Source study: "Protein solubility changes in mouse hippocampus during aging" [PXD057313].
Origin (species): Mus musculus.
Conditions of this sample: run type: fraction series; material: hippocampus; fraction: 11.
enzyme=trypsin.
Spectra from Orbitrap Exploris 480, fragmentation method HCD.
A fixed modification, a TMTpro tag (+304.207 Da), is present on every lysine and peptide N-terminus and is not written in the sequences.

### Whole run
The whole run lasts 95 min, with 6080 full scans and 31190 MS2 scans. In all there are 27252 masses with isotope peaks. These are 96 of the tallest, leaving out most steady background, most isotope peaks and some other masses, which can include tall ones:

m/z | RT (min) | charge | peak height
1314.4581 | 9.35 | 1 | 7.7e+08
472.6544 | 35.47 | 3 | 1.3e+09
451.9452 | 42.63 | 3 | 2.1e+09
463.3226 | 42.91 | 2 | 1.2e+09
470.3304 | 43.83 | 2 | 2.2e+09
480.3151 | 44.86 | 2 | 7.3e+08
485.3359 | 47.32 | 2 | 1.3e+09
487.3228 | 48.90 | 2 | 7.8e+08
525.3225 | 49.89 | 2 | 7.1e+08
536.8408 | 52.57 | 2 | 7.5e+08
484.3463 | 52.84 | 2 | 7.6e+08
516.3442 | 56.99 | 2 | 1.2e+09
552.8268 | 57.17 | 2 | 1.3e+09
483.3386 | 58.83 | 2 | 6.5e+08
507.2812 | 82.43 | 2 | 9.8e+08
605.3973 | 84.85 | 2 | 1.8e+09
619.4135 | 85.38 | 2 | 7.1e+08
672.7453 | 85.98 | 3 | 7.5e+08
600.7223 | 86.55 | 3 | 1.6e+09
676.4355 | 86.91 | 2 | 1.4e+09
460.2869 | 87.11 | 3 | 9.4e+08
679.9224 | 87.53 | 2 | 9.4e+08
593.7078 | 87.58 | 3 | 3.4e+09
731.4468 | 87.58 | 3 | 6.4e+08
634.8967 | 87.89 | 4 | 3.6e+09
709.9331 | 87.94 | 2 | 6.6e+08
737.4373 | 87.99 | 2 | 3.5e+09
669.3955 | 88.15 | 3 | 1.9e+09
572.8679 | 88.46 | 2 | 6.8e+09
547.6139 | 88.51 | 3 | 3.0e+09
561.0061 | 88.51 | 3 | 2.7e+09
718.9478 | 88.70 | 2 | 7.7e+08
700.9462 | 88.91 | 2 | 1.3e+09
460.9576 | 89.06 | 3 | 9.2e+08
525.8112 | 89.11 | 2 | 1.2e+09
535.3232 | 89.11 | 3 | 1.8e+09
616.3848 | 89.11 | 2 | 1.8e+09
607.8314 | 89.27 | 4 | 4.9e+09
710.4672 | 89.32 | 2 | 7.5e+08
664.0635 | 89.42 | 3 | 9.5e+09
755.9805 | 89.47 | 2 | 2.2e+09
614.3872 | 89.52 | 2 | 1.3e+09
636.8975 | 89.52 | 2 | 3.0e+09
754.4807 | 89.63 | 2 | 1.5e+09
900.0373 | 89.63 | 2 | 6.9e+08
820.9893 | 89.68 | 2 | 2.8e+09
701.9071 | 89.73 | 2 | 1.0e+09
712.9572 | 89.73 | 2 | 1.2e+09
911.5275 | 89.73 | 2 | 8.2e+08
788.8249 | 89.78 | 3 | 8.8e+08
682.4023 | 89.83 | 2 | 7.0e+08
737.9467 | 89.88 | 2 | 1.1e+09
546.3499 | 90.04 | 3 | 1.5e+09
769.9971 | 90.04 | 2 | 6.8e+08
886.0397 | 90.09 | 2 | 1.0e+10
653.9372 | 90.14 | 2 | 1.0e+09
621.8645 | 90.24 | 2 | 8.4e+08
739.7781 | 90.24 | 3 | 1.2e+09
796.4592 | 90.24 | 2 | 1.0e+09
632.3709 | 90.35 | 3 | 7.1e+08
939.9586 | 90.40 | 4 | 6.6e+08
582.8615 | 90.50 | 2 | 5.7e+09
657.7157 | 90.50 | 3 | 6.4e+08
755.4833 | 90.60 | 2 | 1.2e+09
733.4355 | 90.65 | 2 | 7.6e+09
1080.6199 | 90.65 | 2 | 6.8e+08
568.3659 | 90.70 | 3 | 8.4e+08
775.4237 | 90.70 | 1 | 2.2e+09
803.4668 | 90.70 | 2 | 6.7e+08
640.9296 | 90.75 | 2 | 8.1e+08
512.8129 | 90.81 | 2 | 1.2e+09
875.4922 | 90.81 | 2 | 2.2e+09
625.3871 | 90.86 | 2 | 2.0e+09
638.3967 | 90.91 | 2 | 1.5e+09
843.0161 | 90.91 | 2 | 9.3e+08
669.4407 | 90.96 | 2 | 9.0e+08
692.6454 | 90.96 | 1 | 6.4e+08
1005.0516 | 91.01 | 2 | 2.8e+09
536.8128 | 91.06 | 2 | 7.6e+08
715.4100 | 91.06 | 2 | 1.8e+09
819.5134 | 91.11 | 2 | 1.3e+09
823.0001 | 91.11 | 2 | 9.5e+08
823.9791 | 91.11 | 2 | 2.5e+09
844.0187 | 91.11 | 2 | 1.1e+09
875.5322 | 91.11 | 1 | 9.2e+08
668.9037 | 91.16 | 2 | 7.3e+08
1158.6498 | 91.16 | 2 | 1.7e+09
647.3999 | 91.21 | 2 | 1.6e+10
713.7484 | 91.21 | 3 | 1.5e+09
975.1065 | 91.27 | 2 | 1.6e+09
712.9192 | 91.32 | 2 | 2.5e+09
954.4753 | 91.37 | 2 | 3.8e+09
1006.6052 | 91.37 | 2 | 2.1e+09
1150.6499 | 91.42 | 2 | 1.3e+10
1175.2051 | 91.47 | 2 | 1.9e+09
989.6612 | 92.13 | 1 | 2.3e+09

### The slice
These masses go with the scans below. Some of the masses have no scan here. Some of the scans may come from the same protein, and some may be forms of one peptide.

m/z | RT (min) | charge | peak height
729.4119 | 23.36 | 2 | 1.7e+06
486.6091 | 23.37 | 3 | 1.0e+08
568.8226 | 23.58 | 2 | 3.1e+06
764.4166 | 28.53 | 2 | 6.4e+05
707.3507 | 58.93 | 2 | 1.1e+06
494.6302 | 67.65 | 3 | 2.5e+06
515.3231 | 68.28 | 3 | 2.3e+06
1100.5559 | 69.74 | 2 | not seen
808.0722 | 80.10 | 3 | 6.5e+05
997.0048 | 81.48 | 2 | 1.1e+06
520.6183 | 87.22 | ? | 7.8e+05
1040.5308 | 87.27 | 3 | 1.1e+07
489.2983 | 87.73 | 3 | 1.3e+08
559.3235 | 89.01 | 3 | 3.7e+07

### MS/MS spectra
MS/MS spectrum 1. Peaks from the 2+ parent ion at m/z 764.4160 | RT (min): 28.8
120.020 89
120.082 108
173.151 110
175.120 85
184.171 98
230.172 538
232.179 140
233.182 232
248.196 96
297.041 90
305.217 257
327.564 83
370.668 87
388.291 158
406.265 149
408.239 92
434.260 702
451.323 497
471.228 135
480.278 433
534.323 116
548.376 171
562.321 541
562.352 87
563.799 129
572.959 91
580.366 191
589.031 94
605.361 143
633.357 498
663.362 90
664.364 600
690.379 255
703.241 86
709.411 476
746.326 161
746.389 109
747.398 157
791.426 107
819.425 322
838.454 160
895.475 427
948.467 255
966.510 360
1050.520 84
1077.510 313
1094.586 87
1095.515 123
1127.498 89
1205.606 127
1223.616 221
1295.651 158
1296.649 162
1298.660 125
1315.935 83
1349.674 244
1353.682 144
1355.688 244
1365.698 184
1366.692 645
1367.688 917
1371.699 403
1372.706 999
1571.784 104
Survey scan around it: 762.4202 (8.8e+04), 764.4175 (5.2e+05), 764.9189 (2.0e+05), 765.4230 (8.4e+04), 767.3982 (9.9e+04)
Likeliest peptide: EQAGEEEK
Match confidence: 99%
From: Sodium channel protein type 2 subunit alpha (Scn2a, B1AWN6)
Ions assigned: 451.323 y1+, 580.366 y2+, 709.411 y3+, 838.454 y4+, 895.475 y5+, 966.510 y6+, 434.260 b1+, 562.321 b2+, 633.357 b3+, 690.379 b4+, 819.425 b5+, 948.467 b6+, 1077.510 b7+, 562.352 y2-H2O+, 406.265 a1+, 534.323 a2+, 605.361 a3+, 791.426 a5+, 305.217 tag ion

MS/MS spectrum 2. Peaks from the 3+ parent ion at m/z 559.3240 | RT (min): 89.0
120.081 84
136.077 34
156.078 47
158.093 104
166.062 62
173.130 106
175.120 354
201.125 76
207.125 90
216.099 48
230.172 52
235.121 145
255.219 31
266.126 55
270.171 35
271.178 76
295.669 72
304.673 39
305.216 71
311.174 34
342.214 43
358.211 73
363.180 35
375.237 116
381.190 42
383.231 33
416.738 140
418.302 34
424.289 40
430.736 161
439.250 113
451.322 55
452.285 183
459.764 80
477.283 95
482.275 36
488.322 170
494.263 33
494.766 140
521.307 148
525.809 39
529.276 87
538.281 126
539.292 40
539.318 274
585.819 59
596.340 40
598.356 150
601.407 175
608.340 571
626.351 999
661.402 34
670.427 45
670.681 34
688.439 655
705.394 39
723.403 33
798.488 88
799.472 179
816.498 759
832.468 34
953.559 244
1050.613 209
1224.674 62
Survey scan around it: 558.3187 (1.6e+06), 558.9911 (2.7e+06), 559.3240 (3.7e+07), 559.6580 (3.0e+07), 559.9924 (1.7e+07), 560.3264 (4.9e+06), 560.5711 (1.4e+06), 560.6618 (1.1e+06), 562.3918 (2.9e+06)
Likeliest peptide: FSSPHQSLLSIR
Match confidence: 99%
From: Sodium channel protein type 2 subunit alpha (Scn2a, B1AWN6)
Ions assigned: 175.120 y1+, 375.237 y3+, 488.322 y4+, 601.407 y5+, 688.439 y6+, 816.498 y7+, 953.559 y8+, 477.283 y8++, 1050.613 y9+, 525.809 y9++, 1224.674 y11+, 452.285 b1+, 539.318 b2+, 626.351 b3+, 723.403 b4+, 430.736 b5++, 494.766 b6++, 538.281 b7++, 158.093 y1-NH3+, 271.178 y2-NH3+, 358.211 y3-NH3+, 670.427 y6-H2O+, 798.488 y7-H2O+, 799.472 y7-NH3+, 521.307 b2-H2O+, 608.340 b3-H2O+, 705.394 b4-H2O+, 529.276 b7-H2O++, 585.819 b8-H2O++, 424.289 a1+, 598.356 a3+, 173.130 internal SL-CO, 201.125 internal SL, 207.125 internal PH-CO, 216.099 internal QS, 235.121 internal PH, 266.126 internal HQ, 363.180 internal PHQ, 120.081 imm. F, 305.216 tag ion

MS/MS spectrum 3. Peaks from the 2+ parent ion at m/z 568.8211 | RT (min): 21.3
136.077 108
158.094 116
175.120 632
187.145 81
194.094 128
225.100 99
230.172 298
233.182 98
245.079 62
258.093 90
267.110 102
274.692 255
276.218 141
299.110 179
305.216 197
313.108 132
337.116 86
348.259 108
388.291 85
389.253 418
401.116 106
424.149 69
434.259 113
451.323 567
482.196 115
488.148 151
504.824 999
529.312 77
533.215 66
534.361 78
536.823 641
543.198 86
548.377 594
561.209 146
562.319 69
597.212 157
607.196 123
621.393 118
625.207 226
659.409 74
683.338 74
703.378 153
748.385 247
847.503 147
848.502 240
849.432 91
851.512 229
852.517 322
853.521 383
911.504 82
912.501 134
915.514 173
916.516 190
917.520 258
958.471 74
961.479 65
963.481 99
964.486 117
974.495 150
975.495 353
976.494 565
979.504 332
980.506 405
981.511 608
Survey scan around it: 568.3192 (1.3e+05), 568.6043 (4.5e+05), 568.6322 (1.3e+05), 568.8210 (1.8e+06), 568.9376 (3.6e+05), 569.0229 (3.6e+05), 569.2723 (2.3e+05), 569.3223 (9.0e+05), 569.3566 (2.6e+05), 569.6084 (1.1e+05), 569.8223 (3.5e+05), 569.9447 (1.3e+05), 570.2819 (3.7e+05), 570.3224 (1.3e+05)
Likeliest peptide: EQADTIR
Match confidence: 90%
From: DnaJ homolog subfamily C member 27 (Dnajc27, Q8CFP6)
Ions assigned: 175.120 y1+, 389.253 y3+, 703.378 y6+, 434.259 b1+, 562.319 b2+, 748.385 b4+, 849.432 b5+, 158.094 y1-NH3+, 305.216 tag ion

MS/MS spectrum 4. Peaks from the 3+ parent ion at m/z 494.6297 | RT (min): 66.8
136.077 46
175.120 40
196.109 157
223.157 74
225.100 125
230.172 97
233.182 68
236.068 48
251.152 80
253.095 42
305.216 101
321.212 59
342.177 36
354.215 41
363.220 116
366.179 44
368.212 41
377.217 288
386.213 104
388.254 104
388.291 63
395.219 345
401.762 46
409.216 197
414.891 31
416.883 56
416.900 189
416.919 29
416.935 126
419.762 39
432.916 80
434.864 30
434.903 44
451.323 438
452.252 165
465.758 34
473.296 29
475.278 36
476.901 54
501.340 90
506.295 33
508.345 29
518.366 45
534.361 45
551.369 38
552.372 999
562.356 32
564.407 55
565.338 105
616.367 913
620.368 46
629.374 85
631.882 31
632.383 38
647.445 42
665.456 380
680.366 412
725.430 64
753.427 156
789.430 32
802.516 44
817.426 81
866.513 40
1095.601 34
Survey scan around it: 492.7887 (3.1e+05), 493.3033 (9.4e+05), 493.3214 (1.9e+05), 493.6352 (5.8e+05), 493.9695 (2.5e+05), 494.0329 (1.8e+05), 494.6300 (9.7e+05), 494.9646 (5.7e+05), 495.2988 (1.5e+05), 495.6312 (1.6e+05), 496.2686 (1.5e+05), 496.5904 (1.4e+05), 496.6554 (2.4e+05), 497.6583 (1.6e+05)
Likeliest peptide: M[+15.9949]LDHLTK
Match confidence: 99%
From: Liprin-alpha-2 (Ppfia2, Q8BSS9)
Ions assigned: 451.323 y1+, 552.372 y2+, 665.456 y3+, 802.516 y4+, 401.762 y4++, 452.252 b1+, 565.338 b2+, 680.366 b3+, 817.426 b4+, 409.216 b4++, 465.758 b5++, 534.361 y2-H2O+, 647.445 y3-H2O+, 501.340 b2-CH4SO+, 616.367 b3-CH4SO+, 753.427 b4-CH4SO+, 866.513 b5-CH4SO+, 789.430 a4+, 473.296 prec-CH4SO+++, 366.179 internal LDH, 305.216 tag ion

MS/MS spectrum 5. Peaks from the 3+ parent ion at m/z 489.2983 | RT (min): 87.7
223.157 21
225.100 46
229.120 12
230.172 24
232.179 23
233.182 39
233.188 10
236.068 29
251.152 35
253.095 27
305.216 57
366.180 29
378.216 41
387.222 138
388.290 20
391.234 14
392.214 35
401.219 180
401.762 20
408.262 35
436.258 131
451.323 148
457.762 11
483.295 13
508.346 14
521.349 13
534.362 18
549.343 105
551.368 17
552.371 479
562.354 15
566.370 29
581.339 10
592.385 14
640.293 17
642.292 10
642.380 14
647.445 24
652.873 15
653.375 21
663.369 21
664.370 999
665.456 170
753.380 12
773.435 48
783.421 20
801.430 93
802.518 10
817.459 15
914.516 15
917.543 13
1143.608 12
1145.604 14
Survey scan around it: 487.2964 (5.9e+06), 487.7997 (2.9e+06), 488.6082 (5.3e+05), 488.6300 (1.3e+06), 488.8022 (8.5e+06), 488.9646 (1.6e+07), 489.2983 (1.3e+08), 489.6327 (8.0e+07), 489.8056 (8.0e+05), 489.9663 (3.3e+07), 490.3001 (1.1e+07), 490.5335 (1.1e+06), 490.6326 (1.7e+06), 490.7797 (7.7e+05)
Compared with scan 4, the neutral mass is about 15.99 Da lighter. Shared peaks include scan 4's y1+, y2+, y3+, y4+ and y4++. Shifted by that mass, divided by the ion's charge: that scan's b1+ to 436.258, b2+ to 549.343, b3+ to 664.370, b4+ to 801.430, b4++ to 401.219.
Likeliest peptide: MLDHLTK
Match confidence: 99%
From: Liprin-alpha-2 (Ppfia2, Q8BSS9)
Ions assigned: 451.323 y1+, 552.371 y2+, 665.456 y3+, 802.518 y4+, 401.762 y4++, 917.543 y5+, 436.258 b1+, 549.343 b2+, 664.370 b3+, 801.430 b4+, 401.219 b4++, 914.516 b5+, 457.762 b5++, 534.362 y2-H2O+, 647.445 y3-H2O+, 783.421 b4-H2O+, 392.214 b4-H2O++, 408.262 a1+, 521.349 a2+, 773.435 a4+, 483.295 prec-H2O+++, 223.157 internal HL-CO, 225.100 internal DH-CO, 229.120 internal LD, 251.152 internal HL, 253.095 internal DH, 366.180 internal LDH, 305.216 tag ion

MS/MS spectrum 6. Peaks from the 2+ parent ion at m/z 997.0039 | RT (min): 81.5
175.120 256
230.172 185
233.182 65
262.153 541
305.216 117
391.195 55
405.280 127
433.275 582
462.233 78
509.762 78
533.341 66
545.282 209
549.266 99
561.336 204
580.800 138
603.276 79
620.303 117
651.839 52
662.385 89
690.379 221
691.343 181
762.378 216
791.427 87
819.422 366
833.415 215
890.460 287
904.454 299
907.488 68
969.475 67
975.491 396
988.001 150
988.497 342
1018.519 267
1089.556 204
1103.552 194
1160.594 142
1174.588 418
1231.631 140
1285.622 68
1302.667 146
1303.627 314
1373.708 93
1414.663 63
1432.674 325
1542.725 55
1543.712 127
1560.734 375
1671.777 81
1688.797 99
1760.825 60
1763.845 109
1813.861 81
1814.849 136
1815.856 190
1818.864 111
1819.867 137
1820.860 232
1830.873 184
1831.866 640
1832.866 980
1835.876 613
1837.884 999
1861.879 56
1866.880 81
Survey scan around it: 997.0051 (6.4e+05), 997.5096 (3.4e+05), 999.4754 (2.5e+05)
Likeliest peptide: QQEEAQAAAAAASAESR
Match confidence: 99%
From: Sodium channel protein type 2 subunit alpha (Scn2a, B1AWN6)
Ions assigned: 175.120 y1+, 262.153 y2+, 391.195 y3+, 462.233 y4+, 549.266 y5+, 620.303 y6+, 691.343 y7+, 762.378 y8+, 833.415 y9+, 904.454 y10+, 975.491 y11+, 1103.552 y12+, 1174.588 y13+, 1303.627 y14+, 1432.674 y15+, 1560.734 y16+, 433.275 b1+, 561.336 b2+, 690.379 b3+, 819.422 b4+, 890.460 b5+, 1018.519 b6+, 1089.556 b7+, 1160.594 b8+, 1231.631 b9+, 1302.667 b10+, 1373.708 b11+, 603.276 y6-NH3+, 1414.663 y15-H2O+, 1542.725 y16-H2O+, 1543.712 y16-NH3+, 405.280 a1+, 533.341 a2+, 662.385 a3+, 791.427 a4+, 988.001 prec-H2O++, 988.497 prec-NH3++, 305.216 tag ion

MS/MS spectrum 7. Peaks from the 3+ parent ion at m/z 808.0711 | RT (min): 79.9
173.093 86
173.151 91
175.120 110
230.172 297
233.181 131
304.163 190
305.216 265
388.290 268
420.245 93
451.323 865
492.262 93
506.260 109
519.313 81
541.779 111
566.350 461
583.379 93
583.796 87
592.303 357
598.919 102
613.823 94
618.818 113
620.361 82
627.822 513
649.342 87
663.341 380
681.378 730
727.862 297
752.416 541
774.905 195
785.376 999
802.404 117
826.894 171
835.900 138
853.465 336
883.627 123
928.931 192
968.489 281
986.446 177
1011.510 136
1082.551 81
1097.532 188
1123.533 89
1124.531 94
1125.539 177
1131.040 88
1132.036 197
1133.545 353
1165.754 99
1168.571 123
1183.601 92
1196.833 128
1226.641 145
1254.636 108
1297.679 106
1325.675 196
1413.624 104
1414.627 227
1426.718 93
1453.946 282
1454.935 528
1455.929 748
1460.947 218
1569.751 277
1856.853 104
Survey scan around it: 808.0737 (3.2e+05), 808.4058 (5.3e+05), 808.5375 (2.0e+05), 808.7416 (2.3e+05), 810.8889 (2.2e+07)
Likeliest peptide: YREEEATAAEDTADDK
Match confidence: 99%
From: Beta-catenin-like protein 1 (Ctnnbl1, Q9CWL8)
Ions assigned: 451.323 y1+, 566.350 y2+, 681.378 y3+, 752.416 y4+, 853.465 y5+, 968.489 y6+, 1097.532 y7+, 1168.571 y8+, 1011.510 b5+, 506.260 b5++, 1082.551 b6+, 541.779 b6++, 1183.601 b7+, 592.303 b7++, 1254.636 b8+, 627.822 b8++, 1325.675 b9+, 663.341 b9++, 727.862 b10++, 1569.751 b11+, 785.376 b11++, 835.900 b12++, 1856.853 b14+, 928.931 b14++, 986.446 b15++, 618.818 b8-H2O++, 826.894 b12-H2O++, 1226.641 a8+, 1297.679 a9+, 173.093 internal AT, 305.216 tag ion

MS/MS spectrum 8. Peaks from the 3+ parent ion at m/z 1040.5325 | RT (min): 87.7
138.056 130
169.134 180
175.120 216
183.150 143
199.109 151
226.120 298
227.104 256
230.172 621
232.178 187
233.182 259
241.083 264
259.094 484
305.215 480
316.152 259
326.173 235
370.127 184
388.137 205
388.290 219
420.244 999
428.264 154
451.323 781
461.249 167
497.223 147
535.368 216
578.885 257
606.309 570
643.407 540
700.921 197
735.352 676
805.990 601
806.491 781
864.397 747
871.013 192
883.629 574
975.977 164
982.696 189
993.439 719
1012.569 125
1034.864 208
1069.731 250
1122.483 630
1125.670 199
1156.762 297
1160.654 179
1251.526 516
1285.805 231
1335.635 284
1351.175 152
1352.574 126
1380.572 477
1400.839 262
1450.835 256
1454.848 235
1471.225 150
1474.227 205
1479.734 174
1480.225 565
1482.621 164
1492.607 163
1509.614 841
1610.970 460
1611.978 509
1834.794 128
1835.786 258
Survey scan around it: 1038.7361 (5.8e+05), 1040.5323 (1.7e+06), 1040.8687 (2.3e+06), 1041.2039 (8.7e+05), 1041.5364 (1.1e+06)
Likeliest peptide: DGEEEEEEEEPLDESSVKK
Match confidence: 99%
From: Beta-catenin-like protein 1 (Ctnnbl1, Q9CWL8)
Ions assigned: 451.323 y1+, 883.629 y2+, 982.696 y3+, 1069.731 y4+, 535.368 y4++, 1156.762 y5+, 578.885 y5++, 1285.805 y6+, 643.407 y6++, 1400.839 y7+, 700.921 y7++, 1610.970 y9+, 805.990 y9++, 420.244 b1+, 606.309 b3+, 735.352 b4+, 864.397 b5+, 993.439 b6+, 1122.483 b7+, 1251.526 b8+, 1380.572 b9+, 1509.614 b10+, 1834.794 b13+, 1352.574 a9+, 1034.864 prec-NH3+++, 199.109 internal EP-CO, 227.104 internal EP, 241.083 internal EE-H2O, 259.094 internal EE, 326.173 internal PLD, 370.127 internal EEE-H2O, 388.137 internal EEE, 305.215 tag ion, 806.491 y9++ M+1, 1611.978 y9+ M+1, 1835.786 b13+ M+1

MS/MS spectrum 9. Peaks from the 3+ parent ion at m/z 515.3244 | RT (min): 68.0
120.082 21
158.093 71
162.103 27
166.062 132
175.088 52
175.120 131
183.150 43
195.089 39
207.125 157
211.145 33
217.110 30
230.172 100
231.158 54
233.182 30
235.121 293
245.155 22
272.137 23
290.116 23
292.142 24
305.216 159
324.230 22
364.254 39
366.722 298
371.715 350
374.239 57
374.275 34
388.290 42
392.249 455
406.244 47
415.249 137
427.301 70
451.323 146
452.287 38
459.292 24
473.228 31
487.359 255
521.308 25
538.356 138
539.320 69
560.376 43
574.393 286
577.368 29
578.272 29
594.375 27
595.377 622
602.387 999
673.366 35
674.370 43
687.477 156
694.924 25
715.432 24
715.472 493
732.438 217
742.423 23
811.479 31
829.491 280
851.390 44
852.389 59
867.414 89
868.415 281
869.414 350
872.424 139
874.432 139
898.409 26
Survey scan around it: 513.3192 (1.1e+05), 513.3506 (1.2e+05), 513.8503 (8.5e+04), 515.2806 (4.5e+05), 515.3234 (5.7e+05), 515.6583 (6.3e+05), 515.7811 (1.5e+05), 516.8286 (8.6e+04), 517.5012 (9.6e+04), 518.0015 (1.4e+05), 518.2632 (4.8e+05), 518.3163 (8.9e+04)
Likeliest peptide: SPLIPHGSK
Match confidence: 99%
From: 1,4-alpha-glucan-branching enzyme (Gbe1, Q9D6Y9)
Ions assigned: 451.323 y1+, 538.356 y2+, 595.377 y3+, 732.438 y4+, 366.722 y4++, 829.491 y5+, 415.249 y5++, 392.249 b1+, 602.387 b3+, 715.472 b4+, 577.368 y3-H2O+, 811.479 y5-H2O+, 406.244 y5-H2O++, 364.254 a1+, 574.393 a3+, 687.477 a4+, 183.150 internal PL-CO, 195.089 internal HG, 207.125 internal PH-CO, 211.145 internal PL, 235.121 internal PH, 292.142 internal PHG, 324.230 internal PLI, 305.216 tag ion

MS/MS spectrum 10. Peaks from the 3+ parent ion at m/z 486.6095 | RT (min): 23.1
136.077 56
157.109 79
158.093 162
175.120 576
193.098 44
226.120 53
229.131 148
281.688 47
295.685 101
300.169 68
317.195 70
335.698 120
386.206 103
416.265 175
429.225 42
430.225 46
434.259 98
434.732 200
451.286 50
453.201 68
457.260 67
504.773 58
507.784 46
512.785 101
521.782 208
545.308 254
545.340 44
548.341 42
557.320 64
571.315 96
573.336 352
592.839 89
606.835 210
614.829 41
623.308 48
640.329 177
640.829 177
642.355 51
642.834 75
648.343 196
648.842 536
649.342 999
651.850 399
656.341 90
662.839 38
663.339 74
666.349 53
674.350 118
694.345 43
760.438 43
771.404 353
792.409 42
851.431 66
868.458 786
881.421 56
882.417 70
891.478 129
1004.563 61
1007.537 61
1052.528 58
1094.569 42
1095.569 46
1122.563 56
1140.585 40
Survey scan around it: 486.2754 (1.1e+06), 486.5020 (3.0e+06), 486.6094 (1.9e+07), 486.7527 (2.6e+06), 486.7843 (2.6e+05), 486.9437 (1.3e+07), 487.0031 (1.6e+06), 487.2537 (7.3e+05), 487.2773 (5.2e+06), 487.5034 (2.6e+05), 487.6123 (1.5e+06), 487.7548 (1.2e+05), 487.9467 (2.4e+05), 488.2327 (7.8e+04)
Likeliest peptide: ERPPEEVAAR
Match confidence: 99%
From: MICOS complex subunit Mic60 (Immt, Q8CAQ8)
Ions assigned: 175.120 y1+, 317.195 y3+, 416.265 y4+, 545.308 y5+, 674.350 y6+, 771.404 y7+, 386.206 y7++, 868.458 y8+, 434.732 y8++, 512.785 y9++, 434.259 b1+, 295.685 b2++, 457.260 b5++, 521.782 b6++, 571.315 b7++, 606.835 b8++, 642.355 b9++, 157.109 y1-H2O+, 158.093 y1-NH3+, 229.131 y2-NH3+, 300.169 y3-NH3+, 656.341 y6-H2O+, 851.431 y8-NH3+, 1007.537 y9-NH3+, 573.336 b2-NH3+, 335.698 b3-NH3++, 453.201 internal PPEE, 623.308 internal PPEEVA

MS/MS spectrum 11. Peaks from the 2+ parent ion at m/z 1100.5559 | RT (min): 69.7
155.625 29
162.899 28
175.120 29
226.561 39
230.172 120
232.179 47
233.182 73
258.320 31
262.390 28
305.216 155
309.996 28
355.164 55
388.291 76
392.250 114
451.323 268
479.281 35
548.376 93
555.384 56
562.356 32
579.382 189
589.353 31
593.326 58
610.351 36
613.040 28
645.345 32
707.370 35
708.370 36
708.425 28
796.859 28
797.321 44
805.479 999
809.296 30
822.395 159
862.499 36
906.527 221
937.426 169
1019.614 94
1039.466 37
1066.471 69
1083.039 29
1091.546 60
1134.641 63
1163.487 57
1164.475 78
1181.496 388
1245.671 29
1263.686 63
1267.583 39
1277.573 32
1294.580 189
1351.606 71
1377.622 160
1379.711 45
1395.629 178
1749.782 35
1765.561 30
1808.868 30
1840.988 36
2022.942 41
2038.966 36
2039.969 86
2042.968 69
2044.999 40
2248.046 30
Likeliest peptide: SSNNDDEDLTPEQK
Match confidence: 99%
From: Transcription factor 4 (Tcf4, Q60722)
Ions assigned: 451.323 y1+, 579.382 y2+, 708.425 y3+, 805.479 y4+, 906.527 y5+, 1019.614 y6+, 1134.641 y7+, 1263.686 y8+, 1808.868 y13+, 392.250 b1+, 479.281 b2+, 593.326 b3+, 707.370 b4+, 822.395 b5+, 937.426 b6+, 1066.471 b7+, 1181.496 b8+, 1294.580 b9+, 1395.629 b10+, 1749.782 b13+, 562.356 y2-NH3+, 1245.671 y8-H2O+, 1163.487 b8-H2O+, 1164.475 b8-NH3+, 1377.622 b10-H2O+, 1091.546 prec-H2O++, 355.164 internal PEQ, 305.216 tag ion

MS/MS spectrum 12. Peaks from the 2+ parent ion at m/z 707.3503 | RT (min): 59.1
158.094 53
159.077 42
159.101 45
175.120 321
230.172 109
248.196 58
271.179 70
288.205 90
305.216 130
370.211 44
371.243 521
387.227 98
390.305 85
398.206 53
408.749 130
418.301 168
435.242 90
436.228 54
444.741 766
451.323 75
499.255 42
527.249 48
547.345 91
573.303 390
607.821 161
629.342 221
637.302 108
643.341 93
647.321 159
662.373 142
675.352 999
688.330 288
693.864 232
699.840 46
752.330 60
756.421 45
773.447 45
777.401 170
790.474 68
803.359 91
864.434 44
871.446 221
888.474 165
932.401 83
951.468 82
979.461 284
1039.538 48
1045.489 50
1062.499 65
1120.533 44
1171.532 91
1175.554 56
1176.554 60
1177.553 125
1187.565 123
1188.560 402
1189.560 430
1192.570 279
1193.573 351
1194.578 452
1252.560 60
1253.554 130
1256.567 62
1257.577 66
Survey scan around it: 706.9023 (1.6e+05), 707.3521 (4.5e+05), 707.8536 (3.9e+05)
Likeliest peptide: IEDDSDM[+15.9949]IR
Match confidence: 99%
From: Syntaxin-binding protein 3 (Stxbp3, Q60770)
Ions assigned: 175.120 y1+, 288.205 y2+, 435.242 y3+, 637.302 y5+, 752.330 y6+, 418.301 b1+, 547.345 b2+, 662.373 b3+, 777.401 b4+, 864.434 b5+, 979.461 b6+, 158.094 y1-NH3+, 271.179 y2-NH3+, 371.243 y3-CH4SO+, 573.303 y5-CH4SO+, 688.330 y6-CH4SO+, 803.359 y7-CH4SO+, 932.401 y8-CH4SO+, 1062.499 b7-CH4SO+, 390.305 a1+, 951.468 a6+, 675.352 prec-CH4SO++, 305.216 tag ion

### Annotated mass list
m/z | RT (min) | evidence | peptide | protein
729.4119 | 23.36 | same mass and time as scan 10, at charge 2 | ERPPEEVAAR | Immt
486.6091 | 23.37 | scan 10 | ERPPEEVAAR | Immt
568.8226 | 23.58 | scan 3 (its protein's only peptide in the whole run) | EQADTIR | Dnajc27 (rests on one peptide)
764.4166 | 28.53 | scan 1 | EQAGEEEK | Scn2a
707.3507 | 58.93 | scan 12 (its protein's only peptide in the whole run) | IEDDSDM[+15.9949]IR | Stxbp3 (rests on one peptide)
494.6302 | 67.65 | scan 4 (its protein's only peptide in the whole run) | M[+15.9949]LDHLTK | Ppfia2 (rests on one peptide)
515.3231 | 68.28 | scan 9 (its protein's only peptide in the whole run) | SPLIPHGSK | Gbe1 (rests on one peptide)
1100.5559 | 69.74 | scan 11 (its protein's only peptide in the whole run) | SSNNDDEDLTPEQK | Tcf4 (rests on one peptide)
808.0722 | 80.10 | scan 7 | YREEEATAAEDTADDK | Ctnnbl1
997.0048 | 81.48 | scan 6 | QQEEAQAAAAAASAESR | Scn2a
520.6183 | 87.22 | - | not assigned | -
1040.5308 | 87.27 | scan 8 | DGEEEEEEEEPLDESSVKK | Ctnnbl1
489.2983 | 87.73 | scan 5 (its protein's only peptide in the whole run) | MLDHLTK | Ppfia2 (rests on one peptide)
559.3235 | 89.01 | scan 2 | FSSPHQSLLSIR | Scn2a

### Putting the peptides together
- Scans 1, 2 and 6: 3 peptides of Sodium channel protein type 2 subunit alpha (Scn2a, B1AWN6). These scans cover residues 456-472, 512-519 and 552-563 of its 2006 residues.
- Scans 7 and 8: 2 peptides of Beta-catenin-like protein 1 (Ctnnbl1, Q9CWL8). These scans cover residues 41-56 and 66-84 of its 563 residues.